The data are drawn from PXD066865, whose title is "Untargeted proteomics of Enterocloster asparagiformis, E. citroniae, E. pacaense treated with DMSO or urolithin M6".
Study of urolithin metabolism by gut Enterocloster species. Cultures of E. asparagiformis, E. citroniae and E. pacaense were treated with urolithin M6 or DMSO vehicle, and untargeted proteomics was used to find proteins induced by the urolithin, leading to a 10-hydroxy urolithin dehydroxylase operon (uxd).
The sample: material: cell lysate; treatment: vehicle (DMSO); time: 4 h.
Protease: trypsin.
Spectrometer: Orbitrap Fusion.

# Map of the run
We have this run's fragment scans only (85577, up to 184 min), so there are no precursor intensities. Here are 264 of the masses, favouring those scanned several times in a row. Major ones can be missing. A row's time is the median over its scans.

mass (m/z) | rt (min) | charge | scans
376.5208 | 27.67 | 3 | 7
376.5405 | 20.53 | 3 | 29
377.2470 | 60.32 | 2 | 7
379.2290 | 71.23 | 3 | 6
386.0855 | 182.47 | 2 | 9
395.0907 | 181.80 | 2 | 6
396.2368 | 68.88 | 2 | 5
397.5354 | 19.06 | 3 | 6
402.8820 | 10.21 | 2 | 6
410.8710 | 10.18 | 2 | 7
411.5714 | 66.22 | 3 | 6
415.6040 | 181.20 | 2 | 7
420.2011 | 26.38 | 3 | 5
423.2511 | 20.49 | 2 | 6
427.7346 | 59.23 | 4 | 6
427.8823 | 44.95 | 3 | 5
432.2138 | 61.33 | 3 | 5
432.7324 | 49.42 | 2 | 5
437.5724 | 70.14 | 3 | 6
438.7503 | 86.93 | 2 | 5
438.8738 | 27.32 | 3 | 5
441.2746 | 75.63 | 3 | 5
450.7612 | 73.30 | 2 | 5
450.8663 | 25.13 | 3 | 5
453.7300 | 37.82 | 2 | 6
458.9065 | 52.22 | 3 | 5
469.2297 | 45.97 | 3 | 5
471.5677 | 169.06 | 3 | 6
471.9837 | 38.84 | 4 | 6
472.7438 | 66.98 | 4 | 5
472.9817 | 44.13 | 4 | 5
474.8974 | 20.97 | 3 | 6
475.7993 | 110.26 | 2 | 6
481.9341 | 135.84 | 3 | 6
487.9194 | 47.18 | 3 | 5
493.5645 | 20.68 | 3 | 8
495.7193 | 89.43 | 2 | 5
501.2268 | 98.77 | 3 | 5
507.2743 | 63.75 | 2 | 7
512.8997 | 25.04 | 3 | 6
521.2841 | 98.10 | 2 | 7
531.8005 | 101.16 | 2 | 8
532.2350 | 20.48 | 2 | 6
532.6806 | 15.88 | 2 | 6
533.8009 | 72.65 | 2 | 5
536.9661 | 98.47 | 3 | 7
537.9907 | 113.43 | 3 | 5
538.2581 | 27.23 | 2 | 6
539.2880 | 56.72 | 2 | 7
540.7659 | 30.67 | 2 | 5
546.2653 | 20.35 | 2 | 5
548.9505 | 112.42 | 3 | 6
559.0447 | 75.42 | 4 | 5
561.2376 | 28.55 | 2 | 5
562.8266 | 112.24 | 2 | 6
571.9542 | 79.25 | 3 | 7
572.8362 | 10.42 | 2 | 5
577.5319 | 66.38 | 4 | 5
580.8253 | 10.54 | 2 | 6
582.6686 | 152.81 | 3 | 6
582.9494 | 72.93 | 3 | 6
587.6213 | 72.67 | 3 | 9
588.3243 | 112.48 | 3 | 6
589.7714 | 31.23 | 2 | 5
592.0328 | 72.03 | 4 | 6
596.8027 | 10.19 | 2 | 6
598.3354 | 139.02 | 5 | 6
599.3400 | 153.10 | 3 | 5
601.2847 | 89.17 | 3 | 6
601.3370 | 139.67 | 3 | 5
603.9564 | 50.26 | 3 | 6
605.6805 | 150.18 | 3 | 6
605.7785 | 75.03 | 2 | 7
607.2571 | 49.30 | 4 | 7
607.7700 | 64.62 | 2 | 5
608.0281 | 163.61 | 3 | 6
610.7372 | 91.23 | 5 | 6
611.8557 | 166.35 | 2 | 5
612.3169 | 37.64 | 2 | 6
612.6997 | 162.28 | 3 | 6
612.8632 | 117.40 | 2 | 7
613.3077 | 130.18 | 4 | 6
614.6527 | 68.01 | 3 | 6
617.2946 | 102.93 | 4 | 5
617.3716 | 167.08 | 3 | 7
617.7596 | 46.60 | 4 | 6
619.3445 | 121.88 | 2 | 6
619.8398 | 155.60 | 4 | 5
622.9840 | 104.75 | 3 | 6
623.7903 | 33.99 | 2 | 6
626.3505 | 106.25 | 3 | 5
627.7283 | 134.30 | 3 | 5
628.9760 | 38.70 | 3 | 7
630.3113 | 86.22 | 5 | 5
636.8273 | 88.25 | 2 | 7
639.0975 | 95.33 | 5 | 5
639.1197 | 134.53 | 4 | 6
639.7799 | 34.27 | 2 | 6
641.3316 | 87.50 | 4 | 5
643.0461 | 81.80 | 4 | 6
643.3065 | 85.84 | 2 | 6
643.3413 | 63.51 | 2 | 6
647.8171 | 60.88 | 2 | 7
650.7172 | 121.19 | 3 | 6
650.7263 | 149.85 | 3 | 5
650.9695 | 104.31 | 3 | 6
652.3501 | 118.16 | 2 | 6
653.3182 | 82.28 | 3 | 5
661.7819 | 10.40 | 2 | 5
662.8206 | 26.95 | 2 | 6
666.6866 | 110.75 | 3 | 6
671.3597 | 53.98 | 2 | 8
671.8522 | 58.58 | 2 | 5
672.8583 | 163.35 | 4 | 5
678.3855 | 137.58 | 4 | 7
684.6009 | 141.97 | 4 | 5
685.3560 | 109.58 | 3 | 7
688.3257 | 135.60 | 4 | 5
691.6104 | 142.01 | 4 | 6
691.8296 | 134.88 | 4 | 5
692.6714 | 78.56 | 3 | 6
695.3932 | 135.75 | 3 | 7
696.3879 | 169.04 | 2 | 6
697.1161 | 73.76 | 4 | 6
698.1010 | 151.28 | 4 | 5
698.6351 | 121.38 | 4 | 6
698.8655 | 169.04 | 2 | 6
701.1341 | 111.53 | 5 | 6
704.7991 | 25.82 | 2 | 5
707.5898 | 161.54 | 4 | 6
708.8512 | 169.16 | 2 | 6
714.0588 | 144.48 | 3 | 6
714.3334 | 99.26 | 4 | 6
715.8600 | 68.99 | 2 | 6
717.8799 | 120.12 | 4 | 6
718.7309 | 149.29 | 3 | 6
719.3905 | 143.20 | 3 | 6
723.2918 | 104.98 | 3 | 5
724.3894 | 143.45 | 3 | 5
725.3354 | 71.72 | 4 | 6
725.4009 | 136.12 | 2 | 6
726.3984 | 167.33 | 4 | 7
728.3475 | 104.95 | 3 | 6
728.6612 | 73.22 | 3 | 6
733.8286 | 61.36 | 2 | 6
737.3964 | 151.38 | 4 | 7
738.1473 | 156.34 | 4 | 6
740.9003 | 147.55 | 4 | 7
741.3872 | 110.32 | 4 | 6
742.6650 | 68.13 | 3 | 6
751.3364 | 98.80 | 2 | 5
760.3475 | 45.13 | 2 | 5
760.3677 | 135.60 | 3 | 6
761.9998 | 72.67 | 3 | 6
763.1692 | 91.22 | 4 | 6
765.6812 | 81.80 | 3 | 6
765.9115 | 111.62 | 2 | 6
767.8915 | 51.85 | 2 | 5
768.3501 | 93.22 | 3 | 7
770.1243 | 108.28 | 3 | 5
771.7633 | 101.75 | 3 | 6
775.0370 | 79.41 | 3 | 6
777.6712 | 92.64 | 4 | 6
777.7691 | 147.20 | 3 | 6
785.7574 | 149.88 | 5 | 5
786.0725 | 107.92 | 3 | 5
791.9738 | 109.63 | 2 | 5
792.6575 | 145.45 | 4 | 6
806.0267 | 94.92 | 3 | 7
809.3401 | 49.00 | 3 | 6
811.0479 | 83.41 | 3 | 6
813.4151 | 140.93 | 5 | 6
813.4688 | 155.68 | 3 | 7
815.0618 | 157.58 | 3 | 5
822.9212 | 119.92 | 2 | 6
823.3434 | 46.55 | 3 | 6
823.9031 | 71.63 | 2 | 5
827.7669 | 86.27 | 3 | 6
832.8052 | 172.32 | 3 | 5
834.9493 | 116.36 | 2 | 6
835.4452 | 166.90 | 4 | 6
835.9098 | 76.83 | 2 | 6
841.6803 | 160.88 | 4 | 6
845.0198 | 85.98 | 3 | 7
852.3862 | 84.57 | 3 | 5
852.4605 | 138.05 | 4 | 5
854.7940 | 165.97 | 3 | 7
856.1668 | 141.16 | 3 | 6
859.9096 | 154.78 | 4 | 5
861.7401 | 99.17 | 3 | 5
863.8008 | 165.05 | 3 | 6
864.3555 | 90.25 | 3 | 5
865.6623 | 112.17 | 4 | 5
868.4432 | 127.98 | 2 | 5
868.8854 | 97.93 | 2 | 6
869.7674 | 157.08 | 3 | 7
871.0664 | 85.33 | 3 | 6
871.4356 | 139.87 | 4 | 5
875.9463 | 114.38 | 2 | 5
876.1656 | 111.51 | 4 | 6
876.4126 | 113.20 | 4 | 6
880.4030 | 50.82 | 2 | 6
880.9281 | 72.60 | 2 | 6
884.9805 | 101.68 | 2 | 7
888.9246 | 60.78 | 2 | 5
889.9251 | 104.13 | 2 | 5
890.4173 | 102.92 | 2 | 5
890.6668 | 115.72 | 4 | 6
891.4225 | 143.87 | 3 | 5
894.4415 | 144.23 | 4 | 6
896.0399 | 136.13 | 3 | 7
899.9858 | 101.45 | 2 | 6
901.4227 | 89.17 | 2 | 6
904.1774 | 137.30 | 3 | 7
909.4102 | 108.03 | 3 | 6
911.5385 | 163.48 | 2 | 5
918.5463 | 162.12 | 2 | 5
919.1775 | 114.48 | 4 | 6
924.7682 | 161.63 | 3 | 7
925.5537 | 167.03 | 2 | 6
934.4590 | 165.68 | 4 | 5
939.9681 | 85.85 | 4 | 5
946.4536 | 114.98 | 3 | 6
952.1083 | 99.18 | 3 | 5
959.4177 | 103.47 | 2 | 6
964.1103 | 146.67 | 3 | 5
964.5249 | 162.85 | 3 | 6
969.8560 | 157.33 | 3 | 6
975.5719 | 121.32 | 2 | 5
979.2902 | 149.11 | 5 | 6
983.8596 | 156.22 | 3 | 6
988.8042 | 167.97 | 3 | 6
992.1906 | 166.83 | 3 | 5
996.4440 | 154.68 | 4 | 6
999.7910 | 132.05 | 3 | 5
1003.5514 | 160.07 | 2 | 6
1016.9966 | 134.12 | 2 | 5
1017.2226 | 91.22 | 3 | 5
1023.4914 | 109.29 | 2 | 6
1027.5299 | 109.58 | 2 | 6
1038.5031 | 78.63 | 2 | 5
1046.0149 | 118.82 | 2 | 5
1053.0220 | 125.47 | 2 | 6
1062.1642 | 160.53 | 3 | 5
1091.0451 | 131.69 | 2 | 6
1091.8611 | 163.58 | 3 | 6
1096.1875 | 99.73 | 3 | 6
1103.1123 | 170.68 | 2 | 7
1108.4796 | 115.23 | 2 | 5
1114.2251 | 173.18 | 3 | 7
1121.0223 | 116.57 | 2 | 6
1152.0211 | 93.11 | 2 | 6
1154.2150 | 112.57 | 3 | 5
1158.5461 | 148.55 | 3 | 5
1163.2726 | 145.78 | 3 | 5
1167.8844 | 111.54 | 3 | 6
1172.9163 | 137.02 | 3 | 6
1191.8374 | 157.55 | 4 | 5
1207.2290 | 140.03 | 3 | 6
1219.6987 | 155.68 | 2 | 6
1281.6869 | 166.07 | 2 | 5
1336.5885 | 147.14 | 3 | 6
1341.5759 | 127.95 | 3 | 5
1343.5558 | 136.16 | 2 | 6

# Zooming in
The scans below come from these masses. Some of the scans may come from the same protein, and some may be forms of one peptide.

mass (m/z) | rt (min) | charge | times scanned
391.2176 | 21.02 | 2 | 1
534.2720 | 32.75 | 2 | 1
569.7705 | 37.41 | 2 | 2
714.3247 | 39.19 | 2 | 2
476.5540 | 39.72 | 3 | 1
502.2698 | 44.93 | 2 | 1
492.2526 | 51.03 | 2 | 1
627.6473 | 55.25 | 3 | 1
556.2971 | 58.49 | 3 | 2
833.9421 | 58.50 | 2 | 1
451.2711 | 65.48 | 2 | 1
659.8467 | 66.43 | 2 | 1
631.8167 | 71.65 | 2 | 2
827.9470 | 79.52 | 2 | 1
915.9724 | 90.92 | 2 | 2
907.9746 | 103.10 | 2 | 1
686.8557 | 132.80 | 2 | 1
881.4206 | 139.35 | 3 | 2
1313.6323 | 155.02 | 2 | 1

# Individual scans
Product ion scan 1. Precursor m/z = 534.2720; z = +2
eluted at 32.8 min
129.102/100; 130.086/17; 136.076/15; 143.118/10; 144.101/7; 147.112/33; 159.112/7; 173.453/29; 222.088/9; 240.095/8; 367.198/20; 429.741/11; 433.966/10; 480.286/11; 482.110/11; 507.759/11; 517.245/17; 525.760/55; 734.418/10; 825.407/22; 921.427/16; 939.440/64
Match: KNEDTIGYK
Confidence: firm, 99%
Could also be: none in contention
Source protein: GmrSD restriction endonucleases N-terminal domain-containing protein (CLOSTASPAR_00631, C0CUU2, [Clostridium] asparagiforme)
Annotation: 147.11: y1, 367.20: y3, 480.29: y4, 825.41: y7, 939.44: y8, 921.43: b8, 129.10: y1-H2O, 130.09: y1-NH3, 525.76: precursor-NH3(2+), 136.08: imm(Y)

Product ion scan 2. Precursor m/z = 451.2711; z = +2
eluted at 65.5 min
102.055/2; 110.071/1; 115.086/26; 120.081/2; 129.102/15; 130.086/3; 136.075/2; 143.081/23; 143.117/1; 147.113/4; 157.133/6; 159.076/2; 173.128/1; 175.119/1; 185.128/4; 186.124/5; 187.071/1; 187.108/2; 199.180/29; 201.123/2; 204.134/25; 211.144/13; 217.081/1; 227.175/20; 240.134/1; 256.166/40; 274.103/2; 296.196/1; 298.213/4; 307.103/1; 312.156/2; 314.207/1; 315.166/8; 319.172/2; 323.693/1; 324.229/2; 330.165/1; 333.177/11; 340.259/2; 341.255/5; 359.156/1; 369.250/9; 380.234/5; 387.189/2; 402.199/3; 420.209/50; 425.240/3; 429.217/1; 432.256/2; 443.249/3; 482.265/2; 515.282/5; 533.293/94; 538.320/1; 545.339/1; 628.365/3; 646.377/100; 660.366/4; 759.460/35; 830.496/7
Match: AAILLSEGK
Confidence: firm, 99%
Could also be: none in contention
Source protein: ATP-dependent 6-phosphofructokinase (pfkA, C0D2T2, [Clostridium] asparagiforme)
Annotation: 147.11: y1, 204.13: y2, 333.18: y3, 420.21: y4, 533.29: y5, 646.38: y6, 323.69: y6(2+), 759.46: y7, 380.23: y7(2+), 830.50: y8, 143.08: b2, 256.17: b3, 369.25: b4, 129.10: y1-H2O, 130.09: y1-NH3, 186.12: y2-H2O, 187.11: y2-NH3, 315.17: y3-H2O, 402.20: y4-H2O, 515.28: y5-H2O, 628.37: y6-H2O, 115.09: a2, 341.26: a4, 157.13: internal-AI-CO, 159.08: internal-EG-CO, 173.13: internal-LS-CO, 185.13: internal-AI, 187.07: internal-EG, 199.18: internal-IL-CO, 201.12: internal-LS, 217.08: internal-SE, 227.18: internal-IL, 274.10: internal-SEG, 296.20: internal-LLS-H2O, 298.21: internal-AIL, 312.16: internal-LSE-H2O, 314.21: internal-LLS, 330.17: internal-LSE, 340.26: internal-ILL, 387.19: internal-LSEG, 443.25: internal-LLSE, 102.06: imm(E)
Further peaks fit a co-eluting peptide: SGVDIIGSR/2 at m/z 452.25, with 175.12: y1, 319.17: y3, 359.16: b4, 432.26: y4, 545.34: y5, 660.37: y6

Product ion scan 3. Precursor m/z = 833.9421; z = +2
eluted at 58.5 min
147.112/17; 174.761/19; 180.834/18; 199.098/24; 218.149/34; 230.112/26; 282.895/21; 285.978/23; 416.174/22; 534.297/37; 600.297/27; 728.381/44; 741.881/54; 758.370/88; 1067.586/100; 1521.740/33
Match: ALTQADPERGPELAAK
Confidence: good, 90%
Could also be: none in contention
Source protein: SIS domain protein (CLOSTASPAR_05578, C0D8I0, [Clostridium] asparagiforme)
Annotation: 147.11: y1, 218.15: y2, 1067.59: y10, 534.30: y10(2+), 741.88: y14(2+), 600.30: b6, 230.11: internal-TQ, 416.17: internal-TQAD

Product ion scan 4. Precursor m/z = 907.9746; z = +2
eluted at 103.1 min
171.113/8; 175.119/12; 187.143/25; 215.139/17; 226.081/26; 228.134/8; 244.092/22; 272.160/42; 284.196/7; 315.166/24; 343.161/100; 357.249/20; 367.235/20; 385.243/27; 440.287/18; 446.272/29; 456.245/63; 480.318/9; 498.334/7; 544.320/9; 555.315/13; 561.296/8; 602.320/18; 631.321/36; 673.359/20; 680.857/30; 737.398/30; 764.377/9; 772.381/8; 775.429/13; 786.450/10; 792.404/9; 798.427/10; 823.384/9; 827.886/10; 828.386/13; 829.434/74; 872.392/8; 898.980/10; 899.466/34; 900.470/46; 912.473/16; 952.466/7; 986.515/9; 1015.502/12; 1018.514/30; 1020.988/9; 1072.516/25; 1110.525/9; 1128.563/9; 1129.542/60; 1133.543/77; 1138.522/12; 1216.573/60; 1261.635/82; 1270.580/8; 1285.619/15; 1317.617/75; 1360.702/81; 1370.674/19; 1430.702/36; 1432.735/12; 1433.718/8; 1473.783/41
Match: TIGILTSGGDAPGMNAAIR
Confidence: firm, 99%
Could also be: none in contention
Source protein: ATP-dependent 6-phosphofructokinase (pfkA, C0D2T2, [Clostridium] asparagiforme)
Annotation: 175.12: y1, 544.32: y5, 829.43: y8, 900.47: y9, 1015.50: y10, 1072.52: y11, 1129.54: y12, 1216.57: y13, 1317.62: y14, 1430.70: y15, 215.14: b2, 272.16: b3, 385.24: b4, 498.33: b5, 986.52: b11, 792.40: y17-NH3(2+), 367.24: b4-H2O, 480.32: b5-H2O, 187.14: a2, 357.25: a4, 898.98: precursor-H2O(2+), 899.47: precursor-NH3(2+), 244.09: internal-GDA, 284.20: internal-IGI

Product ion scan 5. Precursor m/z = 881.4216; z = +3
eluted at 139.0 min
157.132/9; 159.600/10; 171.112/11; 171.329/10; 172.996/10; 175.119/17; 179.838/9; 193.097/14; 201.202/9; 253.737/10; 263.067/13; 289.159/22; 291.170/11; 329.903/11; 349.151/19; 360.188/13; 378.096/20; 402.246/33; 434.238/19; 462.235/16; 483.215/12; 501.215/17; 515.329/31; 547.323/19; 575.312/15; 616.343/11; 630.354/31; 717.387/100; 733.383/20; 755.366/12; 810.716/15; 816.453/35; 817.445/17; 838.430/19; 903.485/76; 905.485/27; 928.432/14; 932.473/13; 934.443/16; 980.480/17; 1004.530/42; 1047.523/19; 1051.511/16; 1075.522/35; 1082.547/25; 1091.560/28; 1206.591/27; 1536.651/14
Match: GYAGLLEEEIVDM(ox)DSTSVSDIINR
Confidence: firm, 99%
Could also be: none in contention
Source protein: ATP-dependent 6-phosphofructokinase (pfkA, C0D2T2, [Clostridium] asparagiforme)
Annotation: 175.12: y1, 289.16: y2, 402.25: y3, 515.33: y4, 630.35: y5, 717.39: y6, 816.45: y7, 903.49: y8, 1004.53: y9, 1091.56: y10, 1206.59: y11, 349.15: b4, 462.24: b5, 575.31: b6, 1075.52: b10, 193.10: a2, 434.24: a5, 547.32: a6, 171.11: internal-GL, 263.07: internal-DM(ox), 378.10: internal-DM(ox)D, 501.22: internal-LEEE

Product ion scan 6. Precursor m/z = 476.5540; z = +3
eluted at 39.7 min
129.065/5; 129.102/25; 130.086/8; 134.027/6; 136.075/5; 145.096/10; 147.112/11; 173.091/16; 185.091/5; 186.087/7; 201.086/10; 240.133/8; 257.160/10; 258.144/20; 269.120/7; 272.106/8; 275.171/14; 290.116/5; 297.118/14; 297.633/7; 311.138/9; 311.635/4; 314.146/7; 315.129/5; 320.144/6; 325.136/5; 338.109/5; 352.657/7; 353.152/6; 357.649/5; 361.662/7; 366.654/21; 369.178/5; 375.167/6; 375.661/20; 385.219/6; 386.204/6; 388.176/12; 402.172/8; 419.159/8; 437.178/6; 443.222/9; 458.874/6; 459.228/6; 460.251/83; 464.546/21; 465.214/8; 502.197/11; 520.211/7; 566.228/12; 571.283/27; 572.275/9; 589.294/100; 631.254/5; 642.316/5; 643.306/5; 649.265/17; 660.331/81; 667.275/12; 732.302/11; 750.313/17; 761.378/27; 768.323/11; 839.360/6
Match: C[+58.0055]KEFTTAEGQQK
Confidence: good, 90%
Could also be: none in contention
Source protein: ATP-dependent 6-phosphofructokinase (pfkA, C0D2T2, [Clostridium] asparagiforme)
Annotation: 147.11: y1, 275.17: y2, 460.25: y4, 589.29: y5, 660.33: y6, 761.38: y7, 290.12: b2, 419.16: b3, 566.23: b4, 667.28: b5, 768.32: b6, 839.36: b7, 129.10: y1-H2O, 130.09: y1-NH3, 257.16: y2-H2O, 258.14: y2-NH3, 385.22: y3-H2O, 386.20: y3-NH3, 443.22: y4-NH3, 571.28: y5-H2O, 642.32: y6-H2O, 643.31: y6-NH3, 272.11: b2-H2O, 649.27: b5-H2O, 325.14: b5-H2O(2+), 750.31: b6-H2O, 375.66: b6-H2O(2+), 134.03: a1, 145.10: internal-TA-CO, 173.09: internal-TA, 186.09: internal-GQ, 201.09: internal-AE, 297.12: internal-EGQ-H2O, 314.15: internal-GQQ, 315.13: internal-EGQ

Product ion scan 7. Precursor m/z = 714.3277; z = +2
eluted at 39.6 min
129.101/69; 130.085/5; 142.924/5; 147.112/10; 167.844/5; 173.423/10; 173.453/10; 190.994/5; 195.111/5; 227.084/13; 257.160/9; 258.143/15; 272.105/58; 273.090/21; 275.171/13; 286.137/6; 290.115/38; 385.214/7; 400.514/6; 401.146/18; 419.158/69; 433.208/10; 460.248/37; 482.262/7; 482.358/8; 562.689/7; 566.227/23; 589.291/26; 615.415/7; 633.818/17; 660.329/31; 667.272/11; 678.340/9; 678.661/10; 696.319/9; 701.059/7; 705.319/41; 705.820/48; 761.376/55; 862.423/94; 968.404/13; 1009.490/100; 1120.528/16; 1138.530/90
The same neutral mass as scan 6, at another charge and at about the same time. The peaks in common include scan 6's b4, b5, y1, y2, y4, y5, y6 and y7.
Match: C[+58.0055]KEFTTAEGQQK
Confidence: good, 90%
Could also be: none in contention
Source protein: ATP-dependent 6-phosphofructokinase (pfkA, C0D2T2, [Clostridium] asparagiforme)
Annotation: 147.11: y1, 275.17: y2, 460.25: y4, 589.29: y5, 660.33: y6, 761.38: y7, 862.42: y8, 1009.49: y9, 1138.53: y10, 633.82: y11(2+), 290.12: b2, 419.16: b3, 566.23: b4, 667.27: b5, 968.40: b8, 129.10: y1-H2O, 130.09: y1-NH3, 257.16: y2-H2O, 258.14: y2-NH3, 1120.53: y10-H2O, 272.11: b2-H2O, 273.09: b2-NH3, 401.15: b3-H2O, 705.32: precursor-H2O(2+), 705.82: precursor-H2O(2+) M+1

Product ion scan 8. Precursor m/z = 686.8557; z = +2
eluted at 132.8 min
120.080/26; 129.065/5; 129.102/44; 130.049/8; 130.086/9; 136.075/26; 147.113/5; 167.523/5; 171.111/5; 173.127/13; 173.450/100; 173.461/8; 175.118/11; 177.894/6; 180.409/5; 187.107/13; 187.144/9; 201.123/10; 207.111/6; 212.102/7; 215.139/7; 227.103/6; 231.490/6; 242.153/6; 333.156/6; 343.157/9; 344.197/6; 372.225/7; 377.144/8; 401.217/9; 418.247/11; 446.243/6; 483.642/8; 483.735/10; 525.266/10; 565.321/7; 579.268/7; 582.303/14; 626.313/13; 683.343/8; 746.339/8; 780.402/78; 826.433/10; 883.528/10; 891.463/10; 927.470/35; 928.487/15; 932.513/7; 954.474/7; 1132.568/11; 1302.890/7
Match: AGLGFFPTPFYR
Confidence: firm, 99%
Could also be: none in contention
Source protein: Pyridoxal-phosphate dependent enzyme (WMQ36_12280, A0ABV1D834, Enterocloster hominis)
Annotation: 175.12: y1, 582.30: y4, 683.34: y5, 780.40: y6, 927.47: y7, 129.07: b2, 242.15: b3, 446.24: b5, 120.08: imm(F), 136.08: imm(Y)

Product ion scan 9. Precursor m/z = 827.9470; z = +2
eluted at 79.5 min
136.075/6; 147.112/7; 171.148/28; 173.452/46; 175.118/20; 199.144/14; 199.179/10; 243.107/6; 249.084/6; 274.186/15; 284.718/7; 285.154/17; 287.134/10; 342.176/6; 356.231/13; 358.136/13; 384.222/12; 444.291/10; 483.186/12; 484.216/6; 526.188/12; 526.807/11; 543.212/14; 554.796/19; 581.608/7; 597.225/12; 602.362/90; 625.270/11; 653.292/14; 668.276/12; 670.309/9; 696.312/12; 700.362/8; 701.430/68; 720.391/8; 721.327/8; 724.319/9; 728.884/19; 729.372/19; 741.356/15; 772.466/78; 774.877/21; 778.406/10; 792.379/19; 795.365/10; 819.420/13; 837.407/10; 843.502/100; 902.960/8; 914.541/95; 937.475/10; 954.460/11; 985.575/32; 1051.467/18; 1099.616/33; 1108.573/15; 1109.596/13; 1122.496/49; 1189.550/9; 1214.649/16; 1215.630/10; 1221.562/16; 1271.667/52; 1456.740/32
Match: VVGGAGDNAAAAVGTGIVR
Confidence: firm, 99%
Could also be: none in contention
Source protein: Xylulose kinase (xylB, A0A3E2VJM7, Enterocloster citroniae)
Annotation: 175.12: y1, 274.19: y2, 444.29: y4, 602.36: y6, 701.43: y7, 772.47: y8, 843.50: y9, 914.54: y10, 985.58: y11, 1099.62: y12, 1214.65: y13, 1271.67: y14, 700.36: y16(2+), 1456.74: y17, 728.88: y17(2+), 778.41: y18(2+), 199.14: b2, 384.22: b5, 670.31: b8, 741.36: b9, 954.46: b12, 653.29: b8-NH3, 724.32: b9-NH3, 795.37: b10-NH3, 171.15: a2, 356.23: a5, 819.42: precursor-NH3(2+), 243.11: internal-GGAG, 285.15: internal-VGGA, 358.14: internal-AGDN

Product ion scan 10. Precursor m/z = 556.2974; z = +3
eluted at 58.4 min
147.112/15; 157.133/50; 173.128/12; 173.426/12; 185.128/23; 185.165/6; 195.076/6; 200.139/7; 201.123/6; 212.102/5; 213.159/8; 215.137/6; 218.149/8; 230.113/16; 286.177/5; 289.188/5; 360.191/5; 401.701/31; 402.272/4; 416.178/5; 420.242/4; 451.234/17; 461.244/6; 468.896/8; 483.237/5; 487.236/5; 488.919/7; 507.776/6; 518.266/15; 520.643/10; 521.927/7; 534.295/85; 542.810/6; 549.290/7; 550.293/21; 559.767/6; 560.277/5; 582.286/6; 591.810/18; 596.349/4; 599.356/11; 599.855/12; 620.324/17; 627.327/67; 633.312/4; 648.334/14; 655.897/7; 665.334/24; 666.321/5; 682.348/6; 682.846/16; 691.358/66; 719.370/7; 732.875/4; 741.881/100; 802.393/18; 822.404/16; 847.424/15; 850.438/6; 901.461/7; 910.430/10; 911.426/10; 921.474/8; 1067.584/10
Same neutral mass as scan 3, at another charge and at about the same time. Shared peaks include that scan's y1, y2, y10, y10(2+) and y14(2+).
Match: ALTQADPERGPELAAK
Confidence: firm, 99%
Could also be: none in contention
Source protein: SIS domain protein (CLOSTASPAR_05578, C0D8I0, [Clostridium] asparagiforme)
Annotation: 147.11: y1, 218.15: y2, 289.19: y3, 402.27: y4, 1067.58: y10, 534.30: y10(2+), 591.81: y11(2+), 627.33: y12(2+), 691.36: y13(2+), 461.24: y13(3+), 741.88: y14(2+), 185.13: b2, 286.18: b3, 633.31: b12(2+), 200.14: y2-H2O, 201.12: y2-NH3, 682.35: y13-H2O(2+), 682.85: y13-NH3(2+), 732.88: y14-H2O(2+), 582.29: b6-H2O, 483.24: b9-NH3(2+), 560.28: b11-NH3(2+), 157.13: a2, 550.29: precursor-H2O(3+), 212.10: internal-TQ-H2O, 215.14: internal-LT, 230.11: internal-TQ, 416.18: internal-TQAD, 666.32: internal-PERGPE

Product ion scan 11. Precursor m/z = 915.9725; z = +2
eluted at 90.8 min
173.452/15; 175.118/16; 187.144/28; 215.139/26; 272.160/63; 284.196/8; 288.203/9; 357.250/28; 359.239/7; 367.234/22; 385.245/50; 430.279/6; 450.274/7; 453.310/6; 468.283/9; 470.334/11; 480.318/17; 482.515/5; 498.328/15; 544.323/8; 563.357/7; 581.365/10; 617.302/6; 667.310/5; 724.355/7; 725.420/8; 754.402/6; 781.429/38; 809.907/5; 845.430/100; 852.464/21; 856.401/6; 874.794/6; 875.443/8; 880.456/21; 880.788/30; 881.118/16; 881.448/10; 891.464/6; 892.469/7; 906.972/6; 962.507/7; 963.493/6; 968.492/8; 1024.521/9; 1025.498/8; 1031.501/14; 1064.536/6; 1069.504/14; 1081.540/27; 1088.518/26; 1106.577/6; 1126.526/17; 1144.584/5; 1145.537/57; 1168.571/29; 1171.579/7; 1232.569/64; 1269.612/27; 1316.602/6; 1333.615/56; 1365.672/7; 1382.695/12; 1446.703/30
Against scan 4, this peptide measures about 16.00 Da heavier. The peaks in common include scan 4's b2, b3, b4, b5, y1 and y5. Moved by the same mass: that scan's y8 to 845.43, y10 to 1031.50, y11 to 1088.52, y12 to 1145.54, y13 to 1232.57.
Match: TIGILTSGGDAPGM(ox)NAAIR
Confidence: firm, 98%
Could also be: none in contention
Source protein: ATP-dependent 6-phosphofructokinase (pfkA, C0D2T2, [Clostridium] asparagiforme)
Annotation: 175.12: y1, 288.20: y2, 359.24: y3, 430.28: y4, 544.32: y5, 845.43: y8, 1031.50: y10, 1088.52: y11, 1145.54: y12, 1232.57: y13, 1333.62: y14, 667.31: y14(2+), 1446.70: y15, 215.14: b2, 272.16: b3, 385.25: b4, 498.33: b5, 781.43: y8-CH4SO, 852.46: y9-CH4SO, 1024.52: y11-CH4SO, 1081.54: y12-CH4SO, 1168.57: y13-CH4SO, 1316.60: y14-NH3, 1382.70: y15-CH4SO, 367.23: b4-H2O, 480.32: b5-H2O, 581.37: b6-H2O, 725.42: b8-H2O, 1269.61: b14-H2O, 187.14: a2, 357.25: a4, 470.33: a5, 906.97: precursor-H2O(2+), 284.20: internal-IGI

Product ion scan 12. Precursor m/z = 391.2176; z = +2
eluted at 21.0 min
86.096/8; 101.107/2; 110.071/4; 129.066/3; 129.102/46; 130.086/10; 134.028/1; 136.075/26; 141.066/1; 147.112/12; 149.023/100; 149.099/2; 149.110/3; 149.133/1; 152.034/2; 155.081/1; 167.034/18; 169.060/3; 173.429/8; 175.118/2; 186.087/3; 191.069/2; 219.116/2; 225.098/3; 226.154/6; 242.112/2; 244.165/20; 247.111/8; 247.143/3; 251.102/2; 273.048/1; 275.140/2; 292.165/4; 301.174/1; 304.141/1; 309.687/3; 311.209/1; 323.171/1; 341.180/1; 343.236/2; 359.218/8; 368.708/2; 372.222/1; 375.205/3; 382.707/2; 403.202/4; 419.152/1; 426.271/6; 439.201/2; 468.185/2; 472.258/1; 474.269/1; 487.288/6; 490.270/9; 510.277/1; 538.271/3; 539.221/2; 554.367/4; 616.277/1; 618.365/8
Match: unidentified

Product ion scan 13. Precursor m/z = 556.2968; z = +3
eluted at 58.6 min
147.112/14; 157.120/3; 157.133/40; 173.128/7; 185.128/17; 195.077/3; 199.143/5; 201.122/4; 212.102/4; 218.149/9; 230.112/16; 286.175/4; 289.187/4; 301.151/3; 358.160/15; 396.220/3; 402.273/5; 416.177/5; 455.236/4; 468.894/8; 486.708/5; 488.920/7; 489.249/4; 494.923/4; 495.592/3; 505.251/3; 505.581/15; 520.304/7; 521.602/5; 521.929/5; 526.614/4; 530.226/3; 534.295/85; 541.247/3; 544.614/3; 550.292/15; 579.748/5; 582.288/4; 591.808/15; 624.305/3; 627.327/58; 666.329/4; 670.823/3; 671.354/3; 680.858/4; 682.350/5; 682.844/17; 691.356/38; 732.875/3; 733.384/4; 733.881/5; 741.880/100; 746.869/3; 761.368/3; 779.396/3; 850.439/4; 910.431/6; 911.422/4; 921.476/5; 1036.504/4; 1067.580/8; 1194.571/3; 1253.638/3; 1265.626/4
Same neutral mass as scan 3, at another charge and at about the same time. Recurring here: scan 3's y1, y2, y10, y10(2+) and y14(2+).
Match: ALTQADPERGPELAAK
Confidence: firm, 99%
Could also be: none in contention
Source protein: SIS domain protein (CLOSTASPAR_05578, C0D8I0, [Clostridium] asparagiforme)
Annotation: 147.11: y1, 218.15: y2, 289.19: y3, 402.27: y4, 1067.58: y10, 534.30: y10(2+), 591.81: y11(2+), 1253.64: y12, 627.33: y12(2+), 691.36: y13(2+), 741.88: y14(2+), 494.92: y14(3+), 185.13: b2, 286.18: b3, 201.12: y2-NH3, 682.35: y13-H2O(2+), 682.84: y13-NH3(2+), 732.88: y14-H2O(2+), 396.22: b4-H2O, 582.29: b6-H2O, 624.31: b12-H2O(2+), 157.13: a2, 550.29: precursor-H2O(3+), 212.10: internal-TQ-H2O, 230.11: internal-TQ, 301.15: internal-TQA, 416.18: internal-TQAD

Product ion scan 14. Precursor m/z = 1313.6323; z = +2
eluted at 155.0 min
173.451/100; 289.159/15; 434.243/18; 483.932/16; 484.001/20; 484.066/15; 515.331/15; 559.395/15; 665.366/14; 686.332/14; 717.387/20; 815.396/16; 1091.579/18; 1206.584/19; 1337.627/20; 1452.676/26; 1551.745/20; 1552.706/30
Relative to scan 5, the neutral mass is about 15.99 Da lighter. Recurring here: that scan's y2, y4, y6, y10 and y11.
Match: GYAGLLEEEIVDMDSTSVSDIINR
Confidence: good, 90%
Could also be: none in contention
Source protein: ATP-dependent 6-phosphofructokinase (pfkA, C0D2T2, [Clostridium] asparagiforme)
Annotation: 289.16: y2, 515.33: y4, 717.39: y6, 1091.58: y10, 1206.58: y11, 1337.63: y12, 1452.68: y13, 1551.75: y14, 815.40: b8-H2O

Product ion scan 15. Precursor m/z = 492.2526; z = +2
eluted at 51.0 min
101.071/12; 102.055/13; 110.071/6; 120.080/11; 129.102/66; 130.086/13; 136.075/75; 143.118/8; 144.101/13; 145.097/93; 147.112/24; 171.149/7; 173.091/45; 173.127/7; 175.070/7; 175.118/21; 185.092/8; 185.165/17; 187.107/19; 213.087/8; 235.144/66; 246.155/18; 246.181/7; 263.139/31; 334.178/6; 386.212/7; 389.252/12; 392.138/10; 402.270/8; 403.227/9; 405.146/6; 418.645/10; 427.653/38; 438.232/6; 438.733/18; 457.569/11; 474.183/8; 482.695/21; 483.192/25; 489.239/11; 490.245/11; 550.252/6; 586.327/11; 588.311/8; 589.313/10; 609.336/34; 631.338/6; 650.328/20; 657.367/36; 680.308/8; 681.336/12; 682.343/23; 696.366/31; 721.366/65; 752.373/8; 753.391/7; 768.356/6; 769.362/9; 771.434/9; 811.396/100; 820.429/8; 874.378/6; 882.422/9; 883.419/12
Match: VYASIM(ox)GAR
Confidence: fair, 65%
Could also be: none in contention
Source protein: ATP-dependent 6-phosphofructokinase (pfkA, C0D2T2, [Clostridium] asparagiforme), if the peptide is right
Annotation: 175.12: y1, 246.16: y2, 650.33: y6, 721.37: y7, 263.14: b2, 334.18: b3, 386.21: y4-CH4SO, 586.33: y6-CH4SO, 657.37: y7-CH4SO, 820.43: y8-CH4SO, 235.14: a2, 136.08: imm(Y)

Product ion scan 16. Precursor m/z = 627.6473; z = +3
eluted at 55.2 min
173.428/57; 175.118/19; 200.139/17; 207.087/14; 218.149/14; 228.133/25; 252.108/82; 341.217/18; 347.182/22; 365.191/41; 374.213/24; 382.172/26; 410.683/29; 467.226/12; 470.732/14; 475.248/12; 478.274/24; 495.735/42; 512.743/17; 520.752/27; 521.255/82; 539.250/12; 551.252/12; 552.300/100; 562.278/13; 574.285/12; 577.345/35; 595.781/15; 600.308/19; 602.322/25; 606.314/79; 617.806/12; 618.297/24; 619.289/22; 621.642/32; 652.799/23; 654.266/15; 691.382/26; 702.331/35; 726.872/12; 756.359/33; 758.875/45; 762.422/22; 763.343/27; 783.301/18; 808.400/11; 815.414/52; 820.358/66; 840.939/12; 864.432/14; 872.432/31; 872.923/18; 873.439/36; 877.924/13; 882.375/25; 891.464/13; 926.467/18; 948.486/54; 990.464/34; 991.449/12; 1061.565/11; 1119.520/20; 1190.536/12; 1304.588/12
Match: HNIIVNAEGIGHSSSM(ox)AK
Confidence: firm, 98%
Could also be: none in contention
Source protein: ATP-dependent 6-phosphofructokinase (pfkA, C0D2T2, [Clostridium] asparagiforme)
Annotation: 218.15: y2, 539.25: y5, 763.34: y7, 382.17: y7(2+), 820.36: y8, 410.68: y8(2+), 467.23: y9(2+), 990.46: y10, 495.74: y10(2+), 1190.54: y12, 595.78: y12(2+), 1304.59: y13, 652.80: y13(2+), 702.33: y14(2+), 815.41: y16(2+), 872.43: y17(2+), 252.11: b2, 365.19: b3, 478.27: b4, 577.35: b5, 691.38: b6, 762.42: b7, 891.46: b8, 948.49: b9, 1061.57: b10, 758.88: b15(2+), 200.14: y2-H2O, 475.25: y5-CH4SO, 562.28: y6-CH4SO, 756.36: y8-CH4SO, 926.47: y10-CH4SO, 551.25: y11-H2O(2+), 347.18: b3-H2O, 606.31: precursor-CH4SO(3+), 621.64: precursor-H2O(3+), 228.13: internal-NI, 341.22: internal-NII

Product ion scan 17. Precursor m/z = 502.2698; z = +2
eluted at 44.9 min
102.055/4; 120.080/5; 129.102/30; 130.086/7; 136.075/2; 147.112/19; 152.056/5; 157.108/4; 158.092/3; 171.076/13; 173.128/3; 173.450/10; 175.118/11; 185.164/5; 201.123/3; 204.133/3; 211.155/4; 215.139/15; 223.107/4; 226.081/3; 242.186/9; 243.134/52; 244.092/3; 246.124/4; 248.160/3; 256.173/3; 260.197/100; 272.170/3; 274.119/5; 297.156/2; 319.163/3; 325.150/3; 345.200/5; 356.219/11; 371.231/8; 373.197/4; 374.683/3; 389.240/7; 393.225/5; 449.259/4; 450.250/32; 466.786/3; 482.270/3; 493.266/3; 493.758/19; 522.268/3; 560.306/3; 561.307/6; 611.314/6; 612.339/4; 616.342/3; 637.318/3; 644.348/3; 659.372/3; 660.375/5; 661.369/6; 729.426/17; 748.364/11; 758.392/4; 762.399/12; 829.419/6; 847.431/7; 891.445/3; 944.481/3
Match: RVPEEFAR
Confidence: firm, 99%
Could also be: none in contention
Source protein: SIS domain protein (CLOSTASPAR_05578, C0D8I0, [Clostridium] asparagiforme)
Annotation: 175.12: y1, 393.23: y3, 522.27: y4, 748.36: y6, 374.68: y6(2+), 847.43: y7, 256.17: b2, 482.27: b4, 611.31: b5, 758.39: b6, 829.42: b7, 157.11: y1-H2O, 158.09: y1-NH3, 297.16: b5-H2O(2+), 493.27: precursor-H2O(2+), 493.76: precursor-NH3(2+), 102.06: imm(E), 120.08: imm(F)

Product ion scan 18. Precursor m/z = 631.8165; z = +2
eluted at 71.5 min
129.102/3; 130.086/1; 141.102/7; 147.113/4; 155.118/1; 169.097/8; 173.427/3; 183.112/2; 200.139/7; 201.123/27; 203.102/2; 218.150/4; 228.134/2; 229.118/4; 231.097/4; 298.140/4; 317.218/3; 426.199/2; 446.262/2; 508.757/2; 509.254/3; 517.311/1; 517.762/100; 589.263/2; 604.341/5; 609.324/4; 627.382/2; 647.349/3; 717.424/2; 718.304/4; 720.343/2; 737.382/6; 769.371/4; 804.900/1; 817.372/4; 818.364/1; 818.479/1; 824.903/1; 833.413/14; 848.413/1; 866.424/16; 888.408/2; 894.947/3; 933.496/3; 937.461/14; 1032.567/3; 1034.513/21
Match: DIPAEQYEVAK
Confidence: firm, 99%
Could also be: none in contention
Source protein: ATP-dependent 6-phosphofructokinase (pfkA, C0D2T2, [Clostridium] asparagiforme)
Annotation: 147.11: y1, 218.15: y2, 317.22: y3, 446.26: y4, 609.32: y5, 737.38: y6, 866.42: y7, 937.46: y8, 1034.51: y9, 517.76: y9(2+), 229.12: b2, 817.37: b7, 129.10: y1-H2O, 130.09: y1-NH3, 200.14: y2-H2O, 848.41: y7-H2O, 508.76: y9-H2O(2+), 201.12: a2, 141.10: internal-PA-CO, 169.10: internal-PA, 298.14: internal-PAE, 426.20: internal-PAEQ, 589.26: internal-PAEQY, 718.30: internal-PAEQYE, 509.25: y9-H2O(2+) M+1

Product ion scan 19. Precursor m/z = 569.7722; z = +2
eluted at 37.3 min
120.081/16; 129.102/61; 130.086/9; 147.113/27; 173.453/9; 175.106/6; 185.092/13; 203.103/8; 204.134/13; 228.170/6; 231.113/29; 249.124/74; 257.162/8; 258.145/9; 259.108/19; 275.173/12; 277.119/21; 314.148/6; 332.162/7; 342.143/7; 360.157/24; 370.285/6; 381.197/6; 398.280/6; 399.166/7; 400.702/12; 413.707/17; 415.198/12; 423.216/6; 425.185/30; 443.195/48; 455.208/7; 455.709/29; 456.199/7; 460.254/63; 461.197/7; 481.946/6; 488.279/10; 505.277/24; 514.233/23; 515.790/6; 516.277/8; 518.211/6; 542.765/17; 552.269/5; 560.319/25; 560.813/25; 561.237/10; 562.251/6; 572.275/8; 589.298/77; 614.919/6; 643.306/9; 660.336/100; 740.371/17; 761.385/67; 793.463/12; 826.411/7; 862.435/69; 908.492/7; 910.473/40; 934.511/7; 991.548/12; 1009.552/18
Relative to scan 6, this peptide measures about 289.11 Da lighter. Recurring here: that scan's y1, y2, y4, y5, y6 and y7. Moved by the same mass: scan 6's b4 to 277.12 (b2 here).
Match: EFTTAEGQQK
Confidence: firm, 99%
Could also be: none in contention
Source protein: ATP-dependent 6-phosphofructokinase (pfkA, C0D2T2, [Clostridium] asparagiforme)
Annotation: 147.11: y1, 275.17: y2, 460.25: y4, 589.30: y5, 660.34: y6, 761.39: y7, 381.20: y7(2+), 862.44: y8, 277.12: b2, 129.10: y1-H2O, 130.09: y1-NH3, 257.16: y2-H2O, 258.15: y2-NH3, 572.28: y5-NH3, 643.31: y6-NH3, 259.11: b2-H2O, 360.16: b3-H2O, 249.12: a2, 185.09: internal-TT-H2O, 203.10: internal-TT, 314.15: internal-GQQ, 120.08: imm(F)

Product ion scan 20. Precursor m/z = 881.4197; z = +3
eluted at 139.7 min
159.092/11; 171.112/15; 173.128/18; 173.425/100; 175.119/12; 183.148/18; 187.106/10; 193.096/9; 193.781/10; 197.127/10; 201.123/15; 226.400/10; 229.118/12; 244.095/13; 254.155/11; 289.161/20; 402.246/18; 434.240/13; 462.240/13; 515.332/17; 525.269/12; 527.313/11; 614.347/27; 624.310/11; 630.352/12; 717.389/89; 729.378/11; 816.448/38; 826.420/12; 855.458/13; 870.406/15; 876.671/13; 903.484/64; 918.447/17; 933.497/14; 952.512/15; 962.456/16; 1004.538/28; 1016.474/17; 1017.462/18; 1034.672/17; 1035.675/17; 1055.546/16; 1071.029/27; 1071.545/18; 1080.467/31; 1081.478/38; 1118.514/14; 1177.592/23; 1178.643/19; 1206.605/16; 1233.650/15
The same precursor as scan 5. Recurring here: that scan's y3, y4, y5, y6, y7, y8, y9 and y11.
Match: GYAGLLEEEIVDM(ox)DSTSVSDIINR
Confidence: firm, 99%
Could also be: none in contention
Source protein: ATP-dependent 6-phosphofructokinase (pfkA, C0D2T2, [Clostridium] asparagiforme)
Annotation: 175.12: y1, 289.16: y2, 402.25: y3, 515.33: y4, 630.35: y5, 717.39: y6, 816.45: y7, 903.48: y8, 1004.54: y9, 1206.61: y11, 462.24: b5, 962.46: b9, 193.10: a2, 434.24: a5

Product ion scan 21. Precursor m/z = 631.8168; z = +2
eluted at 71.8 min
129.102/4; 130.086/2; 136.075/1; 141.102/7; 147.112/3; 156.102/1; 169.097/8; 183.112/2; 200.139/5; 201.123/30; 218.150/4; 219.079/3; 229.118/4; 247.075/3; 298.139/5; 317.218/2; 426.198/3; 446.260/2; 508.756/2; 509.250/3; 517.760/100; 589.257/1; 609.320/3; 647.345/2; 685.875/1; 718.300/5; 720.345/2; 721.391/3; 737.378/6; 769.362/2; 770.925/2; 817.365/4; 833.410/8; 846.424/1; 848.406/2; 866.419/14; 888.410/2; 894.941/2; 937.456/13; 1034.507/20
Same precursor as scan 18 and at about the same time. Recurring here: that scan's y3, y4, y5, y6, y7, y8, y9 and y9(2+).
Match: DIPAEQYEVAK
Confidence: firm, 99%
Could also be: none in contention
Source protein: ATP-dependent 6-phosphofructokinase (pfkA, C0D2T2, [Clostridium] asparagiforme)
Annotation: 147.11: y1, 218.15: y2, 317.22: y3, 446.26: y4, 609.32: y5, 737.38: y6, 866.42: y7, 937.46: y8, 1034.51: y9, 517.76: y9(2+), 229.12: b2, 817.37: b7, 129.10: y1-H2O, 130.09: y1-NH3, 200.14: y2-H2O, 720.35: y6-NH3, 848.41: y7-H2O, 508.76: y9-H2O(2+), 509.25: y9-NH3(2+), 201.12: a2, 141.10: internal-PA-CO, 169.10: internal-PA, 298.14: internal-PAE, 426.20: internal-PAEQ, 589.26: internal-PAEQY, 718.30: internal-PAEQYE, 136.08: imm(Y)

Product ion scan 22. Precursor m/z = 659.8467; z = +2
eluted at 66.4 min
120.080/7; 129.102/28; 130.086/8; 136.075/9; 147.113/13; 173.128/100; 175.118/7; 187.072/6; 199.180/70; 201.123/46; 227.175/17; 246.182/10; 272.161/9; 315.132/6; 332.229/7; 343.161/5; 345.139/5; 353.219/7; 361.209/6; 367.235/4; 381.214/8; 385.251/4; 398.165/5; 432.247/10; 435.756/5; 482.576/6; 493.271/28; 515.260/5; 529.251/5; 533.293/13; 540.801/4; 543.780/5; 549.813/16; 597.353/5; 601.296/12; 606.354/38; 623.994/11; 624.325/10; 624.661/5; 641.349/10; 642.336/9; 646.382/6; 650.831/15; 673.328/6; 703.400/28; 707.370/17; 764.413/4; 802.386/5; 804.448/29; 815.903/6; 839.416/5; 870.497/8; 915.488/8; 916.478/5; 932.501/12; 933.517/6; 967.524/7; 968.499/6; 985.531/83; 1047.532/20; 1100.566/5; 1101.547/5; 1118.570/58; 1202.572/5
Match: TVADQTGLTADVK
Confidence: firm, 99%
Could also be: none in contention
Source protein: Xylulose kinase (xylB, A0A3E2VJM7, Enterocloster citroniae)
Annotation: 147.11: y1, 246.18: y2, 361.21: y3, 432.25: y4, 533.29: y5, 646.38: y6, 703.40: y7, 804.45: y8, 932.50: y9, 1047.53: y10, 1118.57: y11, 201.12: b2, 272.16: b3, 129.10: y1-H2O, 130.09: y1-NH3, 915.49: y9-NH3, 515.26: y10-H2O(2+), 1100.57: y11-H2O, 1101.55: y11-NH3, 173.13: a2, 187.07: internal-AD, 315.13: internal-ADQ, 345.14: internal-DQT

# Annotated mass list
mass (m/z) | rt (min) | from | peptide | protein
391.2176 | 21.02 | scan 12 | unknown | -
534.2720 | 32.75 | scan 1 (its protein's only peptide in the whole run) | KNEDTIGYK | GmrSD restriction endonucleases N-terminal domain-containing protein (C0CUU2) (rests on one peptide)
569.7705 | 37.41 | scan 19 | EFTTAEGQQK | pfkA
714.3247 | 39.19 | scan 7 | C[+58.0055]KEFTTAEGQQK | pfkA
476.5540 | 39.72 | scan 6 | C[+58.0055]KEFTTAEGQQK | pfkA
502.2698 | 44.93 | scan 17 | RVPEEFAR | SIS domain protein (C0D8I0)
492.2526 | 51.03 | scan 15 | VYASIM(ox)GAR (uncertain) | pfkA, if the peptide is right
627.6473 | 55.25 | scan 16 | HNIIVNAEGIGHSSSM(ox)AK | pfkA
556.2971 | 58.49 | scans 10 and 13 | ALTQADPERGPELAAK | SIS domain protein (C0D8I0)
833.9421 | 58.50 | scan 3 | ALTQADPERGPELAAK | SIS domain protein (C0D8I0)
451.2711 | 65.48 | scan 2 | AAILLSEGK | pfkA
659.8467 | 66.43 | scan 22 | TVADQTGLTADVK | xylB
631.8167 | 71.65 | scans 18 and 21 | DIPAEQYEVAK | pfkA
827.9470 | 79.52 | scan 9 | VVGGAGDNAAAAVGTGIVR | xylB
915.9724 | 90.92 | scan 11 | TIGILTSGGDAPGM(ox)NAAIR | pfkA
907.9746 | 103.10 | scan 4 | TIGILTSGGDAPGMNAAIR | pfkA
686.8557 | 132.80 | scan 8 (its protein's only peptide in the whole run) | AGLGFFPTPFYR | Pyridoxal-phosphate dependent enzyme (A0ABV1D834) (rests on one peptide)
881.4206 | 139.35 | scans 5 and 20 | GYAGLLEEEIVDM(ox)DSTSVSDIINR | pfkA
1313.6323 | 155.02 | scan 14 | GYAGLLEEEIVDMDSTSVSDIINR | pfkA

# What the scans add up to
- Scans 2, 4, 5, 6, 7, 11, 14, 16, 18, 19, 20 and 21: 7 peptides of ATP-dependent 6-phosphofructokinase (pfkA, C0D2T2, [Clostridium] asparagiforme). These scans cover residues 7-25, 44-67, 77-88, 220-237, 276-284 and 310-320 of its 324 residues. Scan 15 may belong here too.
- Scans 3, 10, 13 and 17: 2 peptides of SIS domain protein (CLOSTASPAR_05578, C0D8I0, [Clostridium] asparagiforme). These scans cover residues 69-92 of its 211 residues.
- Scans 9 and 22: 2 peptides of Xylulose kinase (xylB, A0A3E2VJM7, Enterocloster citroniae). These scans cover residues 221-252 of its 509 residues.